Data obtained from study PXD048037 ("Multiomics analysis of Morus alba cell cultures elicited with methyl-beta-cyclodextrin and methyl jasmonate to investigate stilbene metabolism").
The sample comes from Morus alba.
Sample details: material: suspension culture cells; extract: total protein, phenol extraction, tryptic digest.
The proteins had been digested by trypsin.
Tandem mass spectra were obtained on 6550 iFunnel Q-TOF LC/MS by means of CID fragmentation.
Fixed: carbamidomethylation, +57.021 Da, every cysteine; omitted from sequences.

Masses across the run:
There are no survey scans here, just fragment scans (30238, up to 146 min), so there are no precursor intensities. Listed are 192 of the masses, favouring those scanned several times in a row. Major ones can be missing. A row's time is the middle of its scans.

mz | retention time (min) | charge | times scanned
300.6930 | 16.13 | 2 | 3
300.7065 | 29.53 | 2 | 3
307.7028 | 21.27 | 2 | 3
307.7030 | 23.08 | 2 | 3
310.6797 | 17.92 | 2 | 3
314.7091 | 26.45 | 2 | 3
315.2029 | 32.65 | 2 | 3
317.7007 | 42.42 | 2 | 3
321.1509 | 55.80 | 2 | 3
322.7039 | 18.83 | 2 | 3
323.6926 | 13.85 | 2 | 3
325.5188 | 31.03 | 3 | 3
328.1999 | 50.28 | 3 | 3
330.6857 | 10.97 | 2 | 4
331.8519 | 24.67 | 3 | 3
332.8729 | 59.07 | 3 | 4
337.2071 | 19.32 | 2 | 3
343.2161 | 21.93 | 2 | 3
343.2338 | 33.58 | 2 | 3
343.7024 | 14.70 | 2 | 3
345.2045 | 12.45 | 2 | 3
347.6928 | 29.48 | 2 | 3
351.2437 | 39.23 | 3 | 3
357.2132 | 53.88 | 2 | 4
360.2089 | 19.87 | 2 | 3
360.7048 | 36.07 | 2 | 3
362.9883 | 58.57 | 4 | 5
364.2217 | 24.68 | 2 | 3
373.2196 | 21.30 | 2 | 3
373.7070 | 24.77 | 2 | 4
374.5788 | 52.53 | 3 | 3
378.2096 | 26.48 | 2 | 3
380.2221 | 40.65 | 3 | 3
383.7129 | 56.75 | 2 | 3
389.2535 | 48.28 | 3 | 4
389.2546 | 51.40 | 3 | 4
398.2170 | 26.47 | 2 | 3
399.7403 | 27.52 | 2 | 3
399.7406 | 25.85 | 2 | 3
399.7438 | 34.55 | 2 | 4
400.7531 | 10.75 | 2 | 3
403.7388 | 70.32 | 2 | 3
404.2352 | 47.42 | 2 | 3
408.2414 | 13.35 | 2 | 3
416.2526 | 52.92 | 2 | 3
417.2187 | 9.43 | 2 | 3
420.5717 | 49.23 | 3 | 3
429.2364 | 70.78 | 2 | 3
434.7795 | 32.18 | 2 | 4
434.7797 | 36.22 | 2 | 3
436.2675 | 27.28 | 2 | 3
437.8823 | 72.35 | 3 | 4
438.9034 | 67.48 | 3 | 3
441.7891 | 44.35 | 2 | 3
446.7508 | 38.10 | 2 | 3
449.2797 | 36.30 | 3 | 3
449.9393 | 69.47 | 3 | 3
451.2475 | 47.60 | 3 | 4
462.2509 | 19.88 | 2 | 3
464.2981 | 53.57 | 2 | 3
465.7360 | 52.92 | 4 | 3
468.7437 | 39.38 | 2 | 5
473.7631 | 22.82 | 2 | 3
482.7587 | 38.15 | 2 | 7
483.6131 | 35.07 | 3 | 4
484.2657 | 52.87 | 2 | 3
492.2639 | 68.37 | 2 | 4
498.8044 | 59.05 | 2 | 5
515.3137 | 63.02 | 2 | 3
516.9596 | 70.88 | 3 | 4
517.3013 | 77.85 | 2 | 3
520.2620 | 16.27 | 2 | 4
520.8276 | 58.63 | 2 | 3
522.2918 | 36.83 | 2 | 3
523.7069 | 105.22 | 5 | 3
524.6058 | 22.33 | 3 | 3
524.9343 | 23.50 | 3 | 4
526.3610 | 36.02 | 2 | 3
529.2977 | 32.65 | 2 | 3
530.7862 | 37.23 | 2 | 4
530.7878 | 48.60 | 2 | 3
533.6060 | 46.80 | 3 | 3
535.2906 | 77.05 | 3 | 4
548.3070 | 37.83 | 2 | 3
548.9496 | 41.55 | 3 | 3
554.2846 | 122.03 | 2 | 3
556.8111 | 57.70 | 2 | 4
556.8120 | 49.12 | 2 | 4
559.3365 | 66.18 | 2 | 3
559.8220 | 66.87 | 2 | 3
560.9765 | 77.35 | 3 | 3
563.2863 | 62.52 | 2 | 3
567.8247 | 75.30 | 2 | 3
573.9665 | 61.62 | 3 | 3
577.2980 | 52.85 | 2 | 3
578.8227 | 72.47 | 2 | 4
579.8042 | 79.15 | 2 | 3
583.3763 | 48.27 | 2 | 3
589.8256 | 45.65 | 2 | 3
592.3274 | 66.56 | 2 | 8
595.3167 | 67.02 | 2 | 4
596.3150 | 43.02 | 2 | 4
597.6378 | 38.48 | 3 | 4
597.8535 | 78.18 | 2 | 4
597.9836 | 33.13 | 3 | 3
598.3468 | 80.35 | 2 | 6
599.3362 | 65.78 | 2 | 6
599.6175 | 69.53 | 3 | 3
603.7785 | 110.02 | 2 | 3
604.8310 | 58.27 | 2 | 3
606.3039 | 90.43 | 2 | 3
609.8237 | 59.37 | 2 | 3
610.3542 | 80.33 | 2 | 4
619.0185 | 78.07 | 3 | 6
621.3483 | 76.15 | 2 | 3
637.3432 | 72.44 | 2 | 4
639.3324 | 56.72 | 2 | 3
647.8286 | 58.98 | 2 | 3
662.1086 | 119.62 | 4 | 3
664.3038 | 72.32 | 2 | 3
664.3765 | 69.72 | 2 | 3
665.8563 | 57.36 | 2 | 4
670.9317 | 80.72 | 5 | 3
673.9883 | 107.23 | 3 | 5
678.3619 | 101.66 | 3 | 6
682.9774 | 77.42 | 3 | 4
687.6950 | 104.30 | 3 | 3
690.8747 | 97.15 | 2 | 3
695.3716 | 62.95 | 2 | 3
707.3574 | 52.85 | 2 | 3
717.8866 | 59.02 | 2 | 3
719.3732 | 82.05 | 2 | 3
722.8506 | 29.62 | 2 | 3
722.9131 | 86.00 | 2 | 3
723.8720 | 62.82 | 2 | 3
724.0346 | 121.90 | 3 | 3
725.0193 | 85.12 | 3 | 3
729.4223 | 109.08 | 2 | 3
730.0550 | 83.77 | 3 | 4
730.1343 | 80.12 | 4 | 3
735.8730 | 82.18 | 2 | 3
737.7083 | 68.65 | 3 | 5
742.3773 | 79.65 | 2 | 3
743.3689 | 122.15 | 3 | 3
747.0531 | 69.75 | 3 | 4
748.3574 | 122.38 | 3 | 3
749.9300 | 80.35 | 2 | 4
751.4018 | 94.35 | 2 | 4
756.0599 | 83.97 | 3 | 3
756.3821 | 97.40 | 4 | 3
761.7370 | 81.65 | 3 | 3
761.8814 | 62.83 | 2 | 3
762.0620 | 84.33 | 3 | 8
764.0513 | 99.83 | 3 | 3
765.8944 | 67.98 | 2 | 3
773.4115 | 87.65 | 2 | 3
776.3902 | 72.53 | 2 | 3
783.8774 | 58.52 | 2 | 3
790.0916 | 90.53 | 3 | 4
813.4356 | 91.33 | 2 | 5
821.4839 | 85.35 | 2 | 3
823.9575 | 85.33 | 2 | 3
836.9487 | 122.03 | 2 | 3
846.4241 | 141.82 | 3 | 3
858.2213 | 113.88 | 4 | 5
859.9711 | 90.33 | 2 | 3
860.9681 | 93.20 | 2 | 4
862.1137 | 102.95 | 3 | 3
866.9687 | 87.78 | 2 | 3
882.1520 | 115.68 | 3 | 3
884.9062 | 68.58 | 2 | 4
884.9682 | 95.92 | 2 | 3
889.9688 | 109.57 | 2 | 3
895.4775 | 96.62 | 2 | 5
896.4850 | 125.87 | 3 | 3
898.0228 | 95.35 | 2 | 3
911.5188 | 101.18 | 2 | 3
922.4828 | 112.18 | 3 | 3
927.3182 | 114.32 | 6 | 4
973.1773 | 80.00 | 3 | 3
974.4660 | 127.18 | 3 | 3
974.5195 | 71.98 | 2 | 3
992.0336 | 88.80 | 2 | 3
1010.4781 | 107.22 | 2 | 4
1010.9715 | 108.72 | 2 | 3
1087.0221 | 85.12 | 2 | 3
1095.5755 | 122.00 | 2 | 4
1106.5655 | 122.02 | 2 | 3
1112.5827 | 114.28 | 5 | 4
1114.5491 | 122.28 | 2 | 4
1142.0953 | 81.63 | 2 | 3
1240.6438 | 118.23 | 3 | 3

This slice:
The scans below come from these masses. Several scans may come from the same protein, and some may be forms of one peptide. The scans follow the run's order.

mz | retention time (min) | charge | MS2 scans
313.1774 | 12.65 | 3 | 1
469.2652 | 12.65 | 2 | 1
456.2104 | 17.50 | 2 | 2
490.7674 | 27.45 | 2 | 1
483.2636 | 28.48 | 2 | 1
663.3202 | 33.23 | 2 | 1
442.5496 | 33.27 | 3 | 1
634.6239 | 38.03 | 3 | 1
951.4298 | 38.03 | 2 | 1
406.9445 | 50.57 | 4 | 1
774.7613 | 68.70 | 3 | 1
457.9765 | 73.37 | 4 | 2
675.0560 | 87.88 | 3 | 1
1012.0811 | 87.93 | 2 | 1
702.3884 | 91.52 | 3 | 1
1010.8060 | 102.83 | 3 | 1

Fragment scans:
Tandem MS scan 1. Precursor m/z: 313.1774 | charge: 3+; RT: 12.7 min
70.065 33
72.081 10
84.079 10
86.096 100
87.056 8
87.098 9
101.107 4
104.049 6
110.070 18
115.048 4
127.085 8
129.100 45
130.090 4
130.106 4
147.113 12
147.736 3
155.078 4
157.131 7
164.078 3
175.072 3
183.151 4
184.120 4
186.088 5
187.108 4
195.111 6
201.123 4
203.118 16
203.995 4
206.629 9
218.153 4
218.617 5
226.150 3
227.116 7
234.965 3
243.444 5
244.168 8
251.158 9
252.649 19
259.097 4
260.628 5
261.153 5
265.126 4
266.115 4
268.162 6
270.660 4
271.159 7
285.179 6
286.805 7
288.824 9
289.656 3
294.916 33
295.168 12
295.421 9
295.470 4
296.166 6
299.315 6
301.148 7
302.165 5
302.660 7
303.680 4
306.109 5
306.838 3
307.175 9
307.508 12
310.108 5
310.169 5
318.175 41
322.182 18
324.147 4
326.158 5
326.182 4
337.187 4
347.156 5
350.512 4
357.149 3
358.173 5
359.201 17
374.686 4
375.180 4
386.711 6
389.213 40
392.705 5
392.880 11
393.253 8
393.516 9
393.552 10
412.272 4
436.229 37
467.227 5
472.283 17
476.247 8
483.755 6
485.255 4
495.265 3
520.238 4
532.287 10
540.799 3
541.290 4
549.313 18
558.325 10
Peptide: HIANLAGNK
Probability correct: 98%
Protein: a variant or close relative of phosphopyruvate hydratase (L484_003561, W9RDF9, Morus notabilis)
Assignments: 86.096 = immonium L/I, 129.100 = y1-H2O, 318.175 = y3, 389.213 = y4, 436.229 = b4, 322.182 = b3, 110.070 = immonium H, 549.313 = b5, 307.508 = precursor-NH3+++, 147.113 = y1, 532.287 = b5-NH3, 87.098 = immonium L/I 13C, 307.175 = precursor-H2O+++, 87.056 = immonium N, 301.148 = y3-NH3, 195.111 = y4++, 261.153 = y2, 218.617 = b4++, 302.165 = b6-NH3++, 101.107 = immonium K

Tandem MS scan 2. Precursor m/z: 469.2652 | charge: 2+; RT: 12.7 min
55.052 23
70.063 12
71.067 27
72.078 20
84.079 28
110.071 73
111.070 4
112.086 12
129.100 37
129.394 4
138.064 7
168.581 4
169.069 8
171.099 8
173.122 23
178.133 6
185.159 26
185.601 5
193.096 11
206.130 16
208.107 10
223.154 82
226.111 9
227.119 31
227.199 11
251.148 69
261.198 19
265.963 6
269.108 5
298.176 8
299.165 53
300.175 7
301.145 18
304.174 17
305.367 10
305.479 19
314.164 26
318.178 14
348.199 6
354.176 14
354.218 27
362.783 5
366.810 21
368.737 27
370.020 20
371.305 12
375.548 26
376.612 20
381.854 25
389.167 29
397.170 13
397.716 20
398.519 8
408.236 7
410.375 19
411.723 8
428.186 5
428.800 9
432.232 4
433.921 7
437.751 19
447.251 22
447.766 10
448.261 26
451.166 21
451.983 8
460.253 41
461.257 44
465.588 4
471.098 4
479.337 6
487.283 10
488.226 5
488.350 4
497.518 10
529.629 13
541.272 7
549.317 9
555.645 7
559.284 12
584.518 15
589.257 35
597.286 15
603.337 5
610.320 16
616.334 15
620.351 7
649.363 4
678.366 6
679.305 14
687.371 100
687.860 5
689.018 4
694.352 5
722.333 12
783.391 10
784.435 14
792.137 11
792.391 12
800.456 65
Peptide: HIANLAGNK
Probability correct: 98%
Protein: a variant or close relative of phosphopyruvate hydratase (L484_003561, W9RDF9, Morus notabilis)
Assignments: 687.371 = y7, 223.154 = a2, 110.071 = immonium H, 251.148 = b2, 800.456 = y8, 460.253 = precursor-H2O++, 129.100 = y1-H2O, 84.079 = immonium K-NH3, 301.145 = y3-NH3, 304.174 = b3-H2O, 616.334 = y6, 318.178 = y3, 549.317 = b5, 620.351 = b6

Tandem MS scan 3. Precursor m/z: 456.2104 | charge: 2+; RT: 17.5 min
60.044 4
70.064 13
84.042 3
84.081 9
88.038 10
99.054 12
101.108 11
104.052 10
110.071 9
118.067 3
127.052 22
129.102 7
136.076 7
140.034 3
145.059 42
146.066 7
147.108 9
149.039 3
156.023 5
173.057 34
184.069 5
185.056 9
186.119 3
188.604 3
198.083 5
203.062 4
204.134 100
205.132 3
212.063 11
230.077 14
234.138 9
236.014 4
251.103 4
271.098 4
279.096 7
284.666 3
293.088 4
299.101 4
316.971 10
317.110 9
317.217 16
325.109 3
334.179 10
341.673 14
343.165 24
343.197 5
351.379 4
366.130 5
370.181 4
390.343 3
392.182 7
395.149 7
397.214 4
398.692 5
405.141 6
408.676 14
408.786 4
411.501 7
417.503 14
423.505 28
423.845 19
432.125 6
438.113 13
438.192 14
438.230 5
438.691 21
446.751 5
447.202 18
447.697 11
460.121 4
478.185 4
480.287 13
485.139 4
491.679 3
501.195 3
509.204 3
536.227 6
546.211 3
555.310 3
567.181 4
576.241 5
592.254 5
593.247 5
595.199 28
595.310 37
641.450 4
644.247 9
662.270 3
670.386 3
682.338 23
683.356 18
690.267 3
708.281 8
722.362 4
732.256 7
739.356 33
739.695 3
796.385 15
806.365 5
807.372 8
Peptide: DGGSDYLGK
Probability correct: 99%
Protein: phosphopyruvate hydratase (L484_003561, W9RDF9, Morus notabilis)
Assignments: 204.134 = y2, 145.059 = a2, 595.310 = y5, 173.057 = b2, 739.356 = y7, 595.199 = b6, 682.338 = y6, 447.202 = precursor-H2O++, 317.217 = y3, 796.385 = y8, 230.077 = b3, 341.673 = y6++, 480.287 = y4, 212.063 = b3-H2O, 447.697 = precursor-NH3++, 101.108 = immonium K, 88.038 = a1, 317.110 = b4, 84.081 = immonium K-NH3, 708.281 = b7, 392.182 = int. DYL, 136.076 = immonium Y, 129.102 = y1-H2O, 279.096 = int. DY, 366.130 = int. SDY, 398.692 = y8++, 251.103 = int. DY-CO, 60.044 = immonium S, 370.181 = y7++, 299.101 = b4-H2O, 690.267 = b7-H2O

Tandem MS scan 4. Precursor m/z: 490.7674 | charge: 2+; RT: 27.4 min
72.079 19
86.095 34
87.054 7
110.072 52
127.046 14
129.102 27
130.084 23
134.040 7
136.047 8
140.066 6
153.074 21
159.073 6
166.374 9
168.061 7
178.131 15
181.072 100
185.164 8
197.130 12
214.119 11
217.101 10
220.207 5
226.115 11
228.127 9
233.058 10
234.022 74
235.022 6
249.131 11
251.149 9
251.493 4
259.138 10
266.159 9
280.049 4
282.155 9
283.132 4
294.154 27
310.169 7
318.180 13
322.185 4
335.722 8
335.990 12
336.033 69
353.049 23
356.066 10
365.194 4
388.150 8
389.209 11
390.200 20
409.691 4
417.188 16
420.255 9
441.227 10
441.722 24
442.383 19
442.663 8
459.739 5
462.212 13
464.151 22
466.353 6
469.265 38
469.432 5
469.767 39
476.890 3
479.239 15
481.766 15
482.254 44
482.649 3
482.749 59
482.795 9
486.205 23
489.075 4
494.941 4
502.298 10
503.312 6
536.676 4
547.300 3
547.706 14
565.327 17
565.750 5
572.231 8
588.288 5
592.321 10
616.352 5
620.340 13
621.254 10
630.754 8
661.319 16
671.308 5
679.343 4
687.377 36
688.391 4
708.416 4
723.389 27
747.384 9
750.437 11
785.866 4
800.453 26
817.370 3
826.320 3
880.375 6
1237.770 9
Against scan 2, the neutral mass is about 43.00 Da heavier. Recurring here: that scan's y3, y7 and y8. Moved by the same mass: scan 2's b2 to 294.154, b5 to 592.321.
Peptide: [Carbamyl]-HIANLAGNK
Probability correct: 90%
Protein: a variant or close relative of phosphopyruvate hydratase (L484_003561, W9RDF9, Morus notabilis)
Assignments: 181.072 = b1, 110.072 = immonium H, 482.254 = precursor-NH3++, 687.377 = y7, 86.095 = immonium L/I, 294.154 = b2, 129.102 = y1-H2O, 800.453 = y8, 130.084 = y1-NH3, 153.074 = a1, 479.239 = b4, 481.766 = precursor-H2O++, 318.180 = y3, 462.212 = b4-NH3, 389.209 = y4, 592.321 = b5, 502.298 = y5, 266.159 = a2, 87.054 = immonium N, 616.352 = y6, 365.194 = b3

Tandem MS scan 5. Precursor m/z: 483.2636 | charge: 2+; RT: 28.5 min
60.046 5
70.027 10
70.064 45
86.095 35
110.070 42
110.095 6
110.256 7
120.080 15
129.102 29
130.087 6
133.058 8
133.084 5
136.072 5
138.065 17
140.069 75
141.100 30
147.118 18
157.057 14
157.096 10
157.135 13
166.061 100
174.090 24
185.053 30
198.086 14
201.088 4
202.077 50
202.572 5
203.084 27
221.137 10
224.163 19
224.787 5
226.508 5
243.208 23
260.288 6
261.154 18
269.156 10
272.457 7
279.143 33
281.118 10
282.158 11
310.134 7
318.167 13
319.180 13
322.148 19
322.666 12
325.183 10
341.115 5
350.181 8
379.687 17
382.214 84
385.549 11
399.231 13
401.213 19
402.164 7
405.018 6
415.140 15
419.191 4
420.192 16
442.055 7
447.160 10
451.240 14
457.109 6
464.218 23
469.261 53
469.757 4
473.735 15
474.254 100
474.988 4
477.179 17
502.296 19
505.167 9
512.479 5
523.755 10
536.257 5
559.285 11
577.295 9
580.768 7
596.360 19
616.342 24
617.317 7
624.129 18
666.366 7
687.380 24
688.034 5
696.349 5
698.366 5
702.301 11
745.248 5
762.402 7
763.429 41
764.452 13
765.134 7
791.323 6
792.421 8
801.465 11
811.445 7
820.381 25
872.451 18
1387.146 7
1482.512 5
Relative to scan 2, the neutral mass is about 28.00 Da heavier. The peaks in common include that scan's y6 and y7. Moved by the same mass: that scan's b2 to 279.143.
Peptide: [Formyl]-HIANLAGNK
Probability correct: 85%
Close rivals: none of these (prob. 15%)
Protein: a variant or close relative of phosphopyruvate hydratase (L484_003561, W9RDF9, Morus notabilis)
Assignments: 474.254 = precursor-H2O++, 166.061 = b1, 110.070 = immonium H, 86.095 = immonium L/I, 279.143 = b2, 129.102 = y1-H2O, 616.342 = y6, 687.380 = y7, 464.218 = b4, 502.296 = y5, 261.154 = y2, 138.065 = a1, 350.181 = b3, 130.087 = y1-NH3

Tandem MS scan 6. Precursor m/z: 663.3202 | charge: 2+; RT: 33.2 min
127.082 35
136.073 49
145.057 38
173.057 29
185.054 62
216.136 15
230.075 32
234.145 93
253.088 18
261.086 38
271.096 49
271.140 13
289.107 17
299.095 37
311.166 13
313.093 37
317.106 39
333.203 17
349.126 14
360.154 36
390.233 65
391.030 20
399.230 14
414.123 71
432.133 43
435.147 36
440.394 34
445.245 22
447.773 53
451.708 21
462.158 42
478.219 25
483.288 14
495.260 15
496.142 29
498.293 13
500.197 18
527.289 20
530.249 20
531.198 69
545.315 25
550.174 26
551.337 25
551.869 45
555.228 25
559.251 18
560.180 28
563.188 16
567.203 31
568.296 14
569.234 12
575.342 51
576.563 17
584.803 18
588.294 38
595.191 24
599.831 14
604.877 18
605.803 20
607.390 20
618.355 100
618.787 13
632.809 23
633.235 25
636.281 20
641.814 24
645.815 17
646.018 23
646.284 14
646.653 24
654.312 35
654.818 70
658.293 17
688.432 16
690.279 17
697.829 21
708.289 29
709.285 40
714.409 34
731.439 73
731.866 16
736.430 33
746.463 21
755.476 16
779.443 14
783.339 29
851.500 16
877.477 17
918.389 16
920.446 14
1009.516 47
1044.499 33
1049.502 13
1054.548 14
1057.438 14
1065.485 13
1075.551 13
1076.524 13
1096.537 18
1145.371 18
Compared with scan 3, the neutral mass is about 414.22 Da heavier. The peaks in common include that scan's b2, b3, b4, b6 and b7. Shifted by that mass, divided by the ion's charge: that scan's y2 to 618.355 (y6 here), y3 to 731.439 (y7 here), y5 to 1009.516 (y9 here), y6 to 1096.537 (y10 here), y8++ to 605.803 (y12++ here).
Peptide: DGGSDYLGK[Carbamyl]GVSK
Probability correct: 90%
Protein: phosphopyruvate hydratase (L484_003561, W9RDF9, Morus notabilis)
Assignments: 618.355 = y6, 234.145 = y2, 731.439 = y7, 414.123 = b5-H2O, 654.818 = precursor-NH3++, 390.233 = y4, 136.073 = immonium Y, 1009.516 = y9, 432.133 = b5, 317.106 = b4, 299.095 = b4-H2O, 654.312 = precursor-H2O++, 714.409 = y7-NH3, 230.075 = b3, 567.203 = a6, 708.289 = b7, 173.057 = b2, 595.191 = b6, 605.803 = y12++, 1096.537 = y10, 690.279 = b7-H2O, 877.477 = y8-NH3, 918.389 = b9-H2O, 216.136 = y2-H2O, 399.230 = int. LGK[Carbamyl]G, 568.296 = y11-H2O++

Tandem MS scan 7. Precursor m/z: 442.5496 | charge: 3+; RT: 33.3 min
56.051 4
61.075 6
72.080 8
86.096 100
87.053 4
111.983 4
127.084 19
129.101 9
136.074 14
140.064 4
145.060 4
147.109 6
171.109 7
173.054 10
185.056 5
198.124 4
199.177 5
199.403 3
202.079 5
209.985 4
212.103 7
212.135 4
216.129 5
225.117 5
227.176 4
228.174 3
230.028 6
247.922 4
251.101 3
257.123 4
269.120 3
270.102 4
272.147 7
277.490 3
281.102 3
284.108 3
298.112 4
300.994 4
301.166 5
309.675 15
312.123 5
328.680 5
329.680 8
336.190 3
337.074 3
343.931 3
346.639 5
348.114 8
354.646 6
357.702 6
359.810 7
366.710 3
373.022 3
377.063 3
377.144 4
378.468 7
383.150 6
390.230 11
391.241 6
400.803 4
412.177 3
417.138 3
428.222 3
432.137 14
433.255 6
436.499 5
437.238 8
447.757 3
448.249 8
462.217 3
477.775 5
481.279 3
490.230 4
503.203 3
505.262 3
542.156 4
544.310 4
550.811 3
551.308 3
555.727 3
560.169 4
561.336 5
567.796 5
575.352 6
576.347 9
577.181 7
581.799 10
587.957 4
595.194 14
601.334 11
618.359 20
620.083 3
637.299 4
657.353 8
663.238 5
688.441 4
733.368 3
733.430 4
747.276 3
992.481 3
Same neutral mass as scan 6, in a different charge state and at about the same time. Shared peaks include that scan's b2, b5, b6, y4 and y6.
Peptide: DGGSDYLGK[Carbamyl]GVSK
Probability correct: 90%
Protein: phosphopyruvate hydratase (L484_003561, W9RDF9, Morus notabilis)
Assignments: 86.096 = immonium L/I, 618.359 = y6, 595.194 = b6, 136.074 = immonium Y, 432.137 = b5, 390.230 = y4, 601.334 = y6-NH3, 173.054 = b2, 129.101 = y1-H2O, 72.080 = immonium V, 577.181 = b6-H2O, 561.336 = y5, 202.079 = a3, 301.166 = y6-NH3++, 145.060 = a2, 544.310 = y5-NH3, 505.262 = y9++, 447.757 = y8++

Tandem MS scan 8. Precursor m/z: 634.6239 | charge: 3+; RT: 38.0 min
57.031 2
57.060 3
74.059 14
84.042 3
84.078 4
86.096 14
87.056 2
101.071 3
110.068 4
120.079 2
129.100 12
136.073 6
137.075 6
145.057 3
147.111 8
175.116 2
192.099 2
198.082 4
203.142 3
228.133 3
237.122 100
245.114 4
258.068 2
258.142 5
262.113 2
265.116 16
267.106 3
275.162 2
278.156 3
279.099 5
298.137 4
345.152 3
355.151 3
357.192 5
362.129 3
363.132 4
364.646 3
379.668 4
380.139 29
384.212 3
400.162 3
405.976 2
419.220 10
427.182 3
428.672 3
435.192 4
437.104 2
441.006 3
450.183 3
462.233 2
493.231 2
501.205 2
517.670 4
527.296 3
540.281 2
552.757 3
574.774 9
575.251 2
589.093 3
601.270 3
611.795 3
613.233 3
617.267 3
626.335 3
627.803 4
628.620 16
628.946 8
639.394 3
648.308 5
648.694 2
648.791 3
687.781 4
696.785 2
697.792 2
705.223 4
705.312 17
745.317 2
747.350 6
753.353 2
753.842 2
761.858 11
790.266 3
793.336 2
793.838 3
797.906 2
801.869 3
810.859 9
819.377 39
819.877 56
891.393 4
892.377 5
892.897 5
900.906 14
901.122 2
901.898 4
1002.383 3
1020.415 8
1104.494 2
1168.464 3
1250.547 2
Peptide: TYDLNFKEENNDGSQK
Probability correct: 99%
Protein: a variant or close relative of phosphopyruvate hydratase (L484_003561, W9RDF9, Morus notabilis)
Assignments: 237.122 = a2, 819.877 = y14++ 13C, 819.377 = y14++, 380.139 = b3, 705.312 = y12++, 265.116 = b2, 628.620 = precursor-H2O+++, 900.906 = y15++, 74.059 = y1++, 86.096 = immonium L/I, 129.100 = y1-H2O, 761.858 = y13++, 419.220 = y4, 810.859 = y14-NH3++, 574.774 = y10++, 147.111 = y1, 628.946 = precursor-NH3+++, 1020.415 = y9, 136.073 = immonium Y, 892.377 = y15-NH3++, 648.308 = y6, 258.142 = y2-NH3, 891.393 = y8, 362.129 = b3-H2O, 228.133 = int. LN, 101.071 = immonium Q, 87.056 = immonium N, 745.317 = y7-NH3, 753.353 = y13-NH3++, 493.231 = b4, 120.079 = immonium F

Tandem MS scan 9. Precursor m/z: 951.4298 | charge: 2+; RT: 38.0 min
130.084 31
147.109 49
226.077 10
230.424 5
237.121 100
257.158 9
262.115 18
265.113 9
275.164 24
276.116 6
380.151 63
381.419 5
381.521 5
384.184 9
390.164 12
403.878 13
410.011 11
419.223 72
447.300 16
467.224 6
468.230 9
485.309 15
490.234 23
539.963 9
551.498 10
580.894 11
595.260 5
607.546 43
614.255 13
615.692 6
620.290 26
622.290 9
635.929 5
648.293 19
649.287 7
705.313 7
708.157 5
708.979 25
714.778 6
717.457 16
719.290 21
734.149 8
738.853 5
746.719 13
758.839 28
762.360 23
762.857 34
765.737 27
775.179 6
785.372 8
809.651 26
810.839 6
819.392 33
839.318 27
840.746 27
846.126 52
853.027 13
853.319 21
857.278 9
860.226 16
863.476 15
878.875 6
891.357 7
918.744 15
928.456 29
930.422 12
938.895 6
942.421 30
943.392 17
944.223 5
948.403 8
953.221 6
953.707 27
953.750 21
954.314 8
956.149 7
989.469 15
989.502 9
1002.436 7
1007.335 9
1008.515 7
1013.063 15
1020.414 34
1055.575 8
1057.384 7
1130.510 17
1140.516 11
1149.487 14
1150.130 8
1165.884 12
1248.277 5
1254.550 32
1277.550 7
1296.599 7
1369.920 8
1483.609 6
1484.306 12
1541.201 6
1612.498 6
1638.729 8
The same neutral mass as scan 8, at another charge and at about the same time. Shared peaks include that scan's b2, y1, y4, y6, y9 and y12++.
Peptide: TYDLNFKEENNDGSQK
Probability correct: 90%
Protein: a variant or close relative of phosphopyruvate hydratase (L484_003561, W9RDF9, Morus notabilis)
Assignments: 237.121 = a2, 419.223 = y4, 380.151 = b3, 147.109 = y1, 1020.414 = y9, 1254.550 = b10, 130.084 = y1-NH3, 942.421 = precursor-H2O++, 648.293 = y6, 1130.510 = y10-H2O, 1140.516 = b9, 265.113 = b2, 257.158 = y2-H2O, 891.357 = y8, 705.313 = y12++, 1277.550 = y11-H2O, 810.839 = y14-NH3++, 1483.609 = b12

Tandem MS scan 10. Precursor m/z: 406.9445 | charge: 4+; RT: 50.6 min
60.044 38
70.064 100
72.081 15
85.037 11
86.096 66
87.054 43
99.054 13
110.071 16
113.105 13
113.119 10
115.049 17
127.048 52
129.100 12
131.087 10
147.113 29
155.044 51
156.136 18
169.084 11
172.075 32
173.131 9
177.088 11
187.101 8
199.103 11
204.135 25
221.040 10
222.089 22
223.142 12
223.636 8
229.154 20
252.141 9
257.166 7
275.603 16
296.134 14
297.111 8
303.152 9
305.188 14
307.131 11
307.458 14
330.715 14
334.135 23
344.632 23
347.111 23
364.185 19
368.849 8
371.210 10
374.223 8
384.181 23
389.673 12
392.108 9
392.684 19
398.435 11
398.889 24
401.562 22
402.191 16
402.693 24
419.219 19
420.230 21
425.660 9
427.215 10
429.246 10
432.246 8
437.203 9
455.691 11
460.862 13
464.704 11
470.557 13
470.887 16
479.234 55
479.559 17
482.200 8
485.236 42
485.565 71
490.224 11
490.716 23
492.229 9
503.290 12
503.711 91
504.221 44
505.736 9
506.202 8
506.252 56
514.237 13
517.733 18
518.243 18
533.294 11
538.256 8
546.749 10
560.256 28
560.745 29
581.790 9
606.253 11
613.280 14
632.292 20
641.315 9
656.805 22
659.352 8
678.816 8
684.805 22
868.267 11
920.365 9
Peptide: GNPTVEVDVGLSNGTK and a calcium ion in place of two protons (+37.947 Da), position not fixed by the fragments
Probability correct: 90%
Protein: phosphopyruvate hydratase (L484_003561, W9RDF9, Morus notabilis)
Assignments: 70.064 = immonium P, 86.096 = immonium L/I, 506.252 = y5, 155.044 = b2-NH3, 87.054 = immonium N, 60.044 = immonium S, 172.075 = b2, 147.113 = y1, 402.693 = precursor-NH3++++, 392.684 = y15++++, 419.219 = y4, 402.191 = y4-NH3, 72.081 = immonium V, 305.188 = y3, 514.237 = y10++, 464.704 = y9++, 427.215 = int. PTVE, 505.736 = y10-NH3++, 678.816 = y13++

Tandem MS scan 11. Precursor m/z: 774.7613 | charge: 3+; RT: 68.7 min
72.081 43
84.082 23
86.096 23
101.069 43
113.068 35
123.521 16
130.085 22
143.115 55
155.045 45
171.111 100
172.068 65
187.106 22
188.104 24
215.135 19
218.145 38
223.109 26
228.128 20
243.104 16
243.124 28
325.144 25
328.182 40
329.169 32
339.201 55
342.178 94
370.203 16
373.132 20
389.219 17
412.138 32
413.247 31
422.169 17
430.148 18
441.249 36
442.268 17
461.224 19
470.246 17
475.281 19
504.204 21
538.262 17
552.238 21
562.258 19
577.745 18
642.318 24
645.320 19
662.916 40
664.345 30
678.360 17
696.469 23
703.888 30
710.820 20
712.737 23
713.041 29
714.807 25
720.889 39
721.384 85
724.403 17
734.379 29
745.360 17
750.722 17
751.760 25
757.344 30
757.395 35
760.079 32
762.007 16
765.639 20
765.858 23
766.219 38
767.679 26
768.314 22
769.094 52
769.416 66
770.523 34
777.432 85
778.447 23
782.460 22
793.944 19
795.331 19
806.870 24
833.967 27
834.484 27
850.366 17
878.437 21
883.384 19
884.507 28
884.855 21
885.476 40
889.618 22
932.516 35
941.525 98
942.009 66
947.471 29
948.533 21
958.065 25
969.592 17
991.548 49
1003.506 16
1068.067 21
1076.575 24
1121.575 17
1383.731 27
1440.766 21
Peptide: AVGNVNTIIGPALVGKDPTEQTK
Probability correct: 90%
Protein: a variant or close relative of phosphopyruvate hydratase (L484_003561, W9RDF9, Morus notabilis)
Assignments: 171.111 = b2, 941.525 = y18++, 342.178 = b4, 777.432 = y15++, 769.416 = b8, 339.201 = int. IGPA, 769.094 = precursor-NH3+++, 72.081 = immonium V, 720.889 = y14++, 441.249 = b5, 932.516 = y18-H2O++, 884.507 = y17++, 1383.731 = y13, 833.967 = y16++, 1076.575 = y21++, 84.082 = immonium K-NH3, 86.096 = immonium L/I, 130.085 = y1-NH3, 1440.766 = y14, 1068.067 = y21-NH3++, 442.268 = int. NTII, 538.262 = b6-NH3, 1003.506 = y9

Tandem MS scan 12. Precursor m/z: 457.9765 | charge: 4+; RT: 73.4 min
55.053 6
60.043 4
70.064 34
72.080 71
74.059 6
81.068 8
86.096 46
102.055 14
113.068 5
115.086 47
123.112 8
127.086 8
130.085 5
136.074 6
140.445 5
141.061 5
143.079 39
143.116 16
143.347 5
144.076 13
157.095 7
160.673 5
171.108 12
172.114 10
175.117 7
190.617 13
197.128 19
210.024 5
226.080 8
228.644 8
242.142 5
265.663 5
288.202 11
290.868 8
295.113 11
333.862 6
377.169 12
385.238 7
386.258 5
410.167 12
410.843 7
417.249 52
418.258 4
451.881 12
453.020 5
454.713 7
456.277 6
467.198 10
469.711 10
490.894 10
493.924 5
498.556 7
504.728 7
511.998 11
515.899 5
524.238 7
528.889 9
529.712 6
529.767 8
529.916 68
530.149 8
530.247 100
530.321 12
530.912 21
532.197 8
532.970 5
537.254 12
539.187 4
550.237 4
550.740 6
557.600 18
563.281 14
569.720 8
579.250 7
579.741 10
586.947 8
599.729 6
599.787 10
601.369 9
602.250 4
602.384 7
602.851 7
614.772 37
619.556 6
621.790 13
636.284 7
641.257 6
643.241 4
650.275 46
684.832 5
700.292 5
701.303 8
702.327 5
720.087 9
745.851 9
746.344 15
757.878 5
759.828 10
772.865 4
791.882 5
Peptide: AAVPSGASTGVYEALELR, carrying a potassium ion in place of a proton (+37.956 Da) at an undetermined site
Probability correct: 40%
Close rivals: none of these (prob. 60%)
Protein: phosphopyruvate hydratase (L484_003561, W9RDF9, Morus notabilis), if the peptide is right
Assignments: 72.080 = immonium V, 417.249 = y3, 115.086 = a2, 86.096 = immonium L/I, 143.079 = b2, 70.064 = immonium P, 102.055 = immonium E, 530.321 = y4, 288.202 = y2, 745.851 = y14++, 601.369 = y5, 175.117 = y1, 74.059 = immonium T, 136.074 = immonium Y, 265.663 = y4++, 702.327 = y13++, 60.043 = immonium S

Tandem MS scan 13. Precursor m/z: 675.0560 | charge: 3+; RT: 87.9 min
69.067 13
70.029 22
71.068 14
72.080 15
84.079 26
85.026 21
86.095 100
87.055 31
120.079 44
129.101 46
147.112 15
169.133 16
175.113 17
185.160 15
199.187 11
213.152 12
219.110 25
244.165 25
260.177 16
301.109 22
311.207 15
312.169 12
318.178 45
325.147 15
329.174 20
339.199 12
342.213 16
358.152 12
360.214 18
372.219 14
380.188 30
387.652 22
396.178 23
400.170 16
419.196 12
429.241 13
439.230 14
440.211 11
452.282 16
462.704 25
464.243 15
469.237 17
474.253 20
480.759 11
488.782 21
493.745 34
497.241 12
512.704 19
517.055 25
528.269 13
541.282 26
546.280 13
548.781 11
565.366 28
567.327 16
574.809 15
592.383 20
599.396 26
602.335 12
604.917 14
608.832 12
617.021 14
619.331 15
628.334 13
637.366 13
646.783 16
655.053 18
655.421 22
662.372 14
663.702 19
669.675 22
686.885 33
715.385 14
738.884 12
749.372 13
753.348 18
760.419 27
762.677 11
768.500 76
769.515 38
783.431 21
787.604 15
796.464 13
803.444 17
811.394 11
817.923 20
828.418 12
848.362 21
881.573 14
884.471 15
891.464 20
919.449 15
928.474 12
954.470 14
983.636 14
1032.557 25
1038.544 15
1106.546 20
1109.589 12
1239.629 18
Peptide: GVSK[Carbamyl]AVENVNTIIGPALIGK
Probability correct: 30%
Close rivals: [Carbamyl]-GVSKAVENVNTIIGPALIGK (prob. 10%); none of these (prob. 60%)
Protein: phosphopyruvate hydratase (L484_003561, W9RDF9, Morus notabilis), if the peptide is right
Assignments (best match): 86.095 = immonium L/I, 768.500 = y8, 129.101 = a2, 87.055 = immonium N, 655.421 = y7, 469.237 = b5-NH3, 567.327 = b6-H2O, 342.213 = int. K[Carbamyl]AV, 452.282 = int. PALIG, 619.331 = b12-H2O++, 72.080 = immonium V, 464.243 = b9++, 147.112 = y1, 881.573 = y9, 628.334 = b12++, 796.464 = y16-NH3++, 828.418 = b8, 339.199 = int. IGPA, 811.394 = b8-NH3

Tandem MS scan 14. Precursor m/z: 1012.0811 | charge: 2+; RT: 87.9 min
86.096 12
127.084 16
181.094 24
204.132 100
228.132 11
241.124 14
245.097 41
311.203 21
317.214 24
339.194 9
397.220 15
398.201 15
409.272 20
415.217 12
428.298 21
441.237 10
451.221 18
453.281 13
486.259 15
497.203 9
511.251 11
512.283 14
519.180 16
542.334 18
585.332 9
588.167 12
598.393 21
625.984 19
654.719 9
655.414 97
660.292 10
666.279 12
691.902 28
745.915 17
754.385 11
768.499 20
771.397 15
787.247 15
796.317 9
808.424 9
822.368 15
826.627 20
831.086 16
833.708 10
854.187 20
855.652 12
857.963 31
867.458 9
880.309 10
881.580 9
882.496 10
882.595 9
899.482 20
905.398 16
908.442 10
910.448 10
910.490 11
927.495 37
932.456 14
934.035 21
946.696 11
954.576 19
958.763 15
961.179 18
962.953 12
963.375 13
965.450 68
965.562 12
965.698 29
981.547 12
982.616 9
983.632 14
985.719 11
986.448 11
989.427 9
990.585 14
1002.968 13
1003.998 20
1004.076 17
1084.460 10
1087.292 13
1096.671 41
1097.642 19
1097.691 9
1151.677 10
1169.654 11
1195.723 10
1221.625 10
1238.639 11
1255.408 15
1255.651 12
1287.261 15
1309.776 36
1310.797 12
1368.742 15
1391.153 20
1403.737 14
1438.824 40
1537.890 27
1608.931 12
Peptide: GVSK[Carbamyl]AVENVNTIIGPALIGK
Probability correct: 90%
Protein: phosphopyruvate hydratase (L484_003561, W9RDF9, Morus notabilis)
Assignments: 204.132 = y2, 655.414 = y7, 1096.671 = y11, 1438.824 = y14, 927.495 = b9, 1309.776 = y13, 1537.890 = y15, 317.214 = y3, 934.035 = y18++, 598.393 = y6, 768.499 = y8, 398.201 = b4-NH3, 397.220 = b4-H2O, 486.259 = b5, 1368.742 = b13, 1608.931 = y16, 1255.651 = b12, 86.096 = immonium L/I, 1238.639 = b12-NH3, 1195.723 = y12, 910.448 = b9-NH3, 881.580 = y9, 982.616 = y10, 585.332 = b6

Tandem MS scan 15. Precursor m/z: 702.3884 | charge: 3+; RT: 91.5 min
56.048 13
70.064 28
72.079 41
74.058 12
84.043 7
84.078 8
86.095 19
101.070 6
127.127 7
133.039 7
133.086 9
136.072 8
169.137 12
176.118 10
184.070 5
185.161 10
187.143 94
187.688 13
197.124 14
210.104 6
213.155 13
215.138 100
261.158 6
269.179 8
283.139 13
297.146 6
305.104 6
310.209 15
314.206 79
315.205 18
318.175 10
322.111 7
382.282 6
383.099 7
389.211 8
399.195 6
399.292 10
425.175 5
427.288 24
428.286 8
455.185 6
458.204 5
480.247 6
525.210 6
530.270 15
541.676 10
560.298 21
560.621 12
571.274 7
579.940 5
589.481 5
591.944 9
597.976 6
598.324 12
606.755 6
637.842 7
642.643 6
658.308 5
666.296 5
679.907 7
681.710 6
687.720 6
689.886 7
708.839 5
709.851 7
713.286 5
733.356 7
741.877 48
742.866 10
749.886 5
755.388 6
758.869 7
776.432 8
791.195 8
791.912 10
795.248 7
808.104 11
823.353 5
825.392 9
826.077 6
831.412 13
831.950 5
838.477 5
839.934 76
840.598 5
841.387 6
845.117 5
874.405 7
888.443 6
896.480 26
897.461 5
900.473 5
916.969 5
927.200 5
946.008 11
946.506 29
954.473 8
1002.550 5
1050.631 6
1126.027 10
Peptide: TLVLPVPAFNVINGGSHAGNK
Probability correct: 99%
Protein: a variant or close relative of phosphopyruvate hydratase (L484_003561, W9RDF9, Morus notabilis)
Assignments: 215.138 = b2, 187.143 = a2, 314.206 = b3, 839.934 = y17++, 741.877 = y15++, 72.079 = immonium V, 70.064 = immonium P, 896.480 = y18++, 427.288 = b4, 86.095 = immonium L/I, 310.209 = int. VLP, 831.412 = y17-NH3++, 74.058 = y1++, 946.008 = y19++, 318.175 = y3, 399.292 = a4, 389.211 = y4, 954.473 = y10, 733.356 = y15-NH3++, 841.387 = y9, 261.158 = y2, 1002.550 = y20++

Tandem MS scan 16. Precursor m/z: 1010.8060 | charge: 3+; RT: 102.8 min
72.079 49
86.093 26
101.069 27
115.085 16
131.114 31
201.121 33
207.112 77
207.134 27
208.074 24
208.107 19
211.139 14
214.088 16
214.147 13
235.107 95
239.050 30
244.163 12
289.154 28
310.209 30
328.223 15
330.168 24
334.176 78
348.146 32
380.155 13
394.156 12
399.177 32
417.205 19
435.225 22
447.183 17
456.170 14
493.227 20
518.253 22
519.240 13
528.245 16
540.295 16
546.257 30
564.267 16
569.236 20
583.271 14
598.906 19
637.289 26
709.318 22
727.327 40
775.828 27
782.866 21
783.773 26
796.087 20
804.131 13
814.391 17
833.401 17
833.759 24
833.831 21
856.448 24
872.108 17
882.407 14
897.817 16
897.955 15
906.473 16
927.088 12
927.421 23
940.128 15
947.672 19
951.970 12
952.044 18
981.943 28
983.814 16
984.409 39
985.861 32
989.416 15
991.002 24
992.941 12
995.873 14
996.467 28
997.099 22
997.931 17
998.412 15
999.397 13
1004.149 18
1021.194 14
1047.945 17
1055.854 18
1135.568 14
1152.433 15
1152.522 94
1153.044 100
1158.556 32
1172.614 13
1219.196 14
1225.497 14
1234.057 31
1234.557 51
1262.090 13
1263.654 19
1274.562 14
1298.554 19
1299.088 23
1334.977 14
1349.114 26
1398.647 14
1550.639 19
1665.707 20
Peptide: SFVTEYPIVSIEDPFDQDDWEHYAK
Probability correct: 90%
Protein: a variant or close relative of phosphopyruvate hydratase (L484_003561, W9RDF9, Morus notabilis)
Assignments: 235.107 = b2, 1152.522 = y19++, 334.176 = b3, 207.112 = a2, 1234.557 = y20++ 13C, 72.079 = immonium V, 727.327 = b6, 201.121 = y2-NH3, 1234.057 = y20++, 546.257 = b5-H2O, 775.828 = y12++, 1349.114 = y22++, 330.168 = int. VTE, 435.225 = b4, 709.318 = b6-H2O, 493.227 = int. VTEY, 1665.707 = y13, 417.205 = y6++, 1298.554 = y21++, 1550.639 = y12, 997.931 = y16++, 833.401 = y6, 564.267 = b5, 989.416 = y16-NH3++, 1398.647 = y23++

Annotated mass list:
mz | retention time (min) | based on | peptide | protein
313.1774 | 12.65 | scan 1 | HIANLAGNK | a variant or close relative of phosphopyruvate hydratase (W9RDF9)
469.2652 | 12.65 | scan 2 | HIANLAGNK | a variant or close relative of phosphopyruvate hydratase (W9RDF9)
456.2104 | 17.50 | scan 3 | DGGSDYLGK | phosphopyruvate hydratase (W9RDF9)
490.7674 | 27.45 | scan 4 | [Carbamyl]-HIANLAGNK | a variant or close relative of phosphopyruvate hydratase (W9RDF9)
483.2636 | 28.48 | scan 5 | [Formyl]-HIANLAGNK | a variant or close relative of phosphopyruvate hydratase (W9RDF9)
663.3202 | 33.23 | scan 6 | DGGSDYLGK[Carbamyl]GVSK | phosphopyruvate hydratase (W9RDF9)
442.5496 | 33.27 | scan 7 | DGGSDYLGK[Carbamyl]GVSK | phosphopyruvate hydratase (W9RDF9)
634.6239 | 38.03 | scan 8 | TYDLNFKEENNDGSQK | a variant or close relative of phosphopyruvate hydratase (W9RDF9)
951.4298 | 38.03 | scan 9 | TYDLNFKEENNDGSQK | a variant or close relative of phosphopyruvate hydratase (W9RDF9)
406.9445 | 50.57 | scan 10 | GNPTVEVDVGLSNGTK plus a calcium ion in place of two protons (+37.947 Da), site not determined | phosphopyruvate hydratase (W9RDF9)
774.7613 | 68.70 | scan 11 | AVGNVNTIIGPALVGKDPTEQTK | a variant or close relative of phosphopyruvate hydratase (W9RDF9)
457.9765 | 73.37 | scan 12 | AAVPSGASTGVYEALELR plus a potassium ion in place of a proton (+37.956 Da), site not determined (only a guess) | phosphopyruvate hydratase (W9RDF9), if the peptide is right
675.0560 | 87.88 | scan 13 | GVSK[Carbamyl]AVENVNTIIGPALIGK (only a guess) | phosphopyruvate hydratase (W9RDF9), if the peptide is right
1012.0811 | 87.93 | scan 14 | GVSK[Carbamyl]AVENVNTIIGPALIGK | phosphopyruvate hydratase (W9RDF9)
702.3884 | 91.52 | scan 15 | TLVLPVPAFNVINGGSHAGNK | a variant or close relative of phosphopyruvate hydratase (W9RDF9)
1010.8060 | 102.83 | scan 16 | SFVTEYPIVSIEDPFDQDDWEHYAK | a variant or close relative of phosphopyruvate hydratase (W9RDF9)

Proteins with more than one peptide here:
- Scans 1, 2, 3, 4, 5, 6, 7, 8, 9, 10, 11, 14, 15 and 16: 9 peptides of phosphopyruvate hydratase (L484_003561, W9RDF9, Morus notabilis) or of its close relatives. Scans 12 and 13 may belong here too.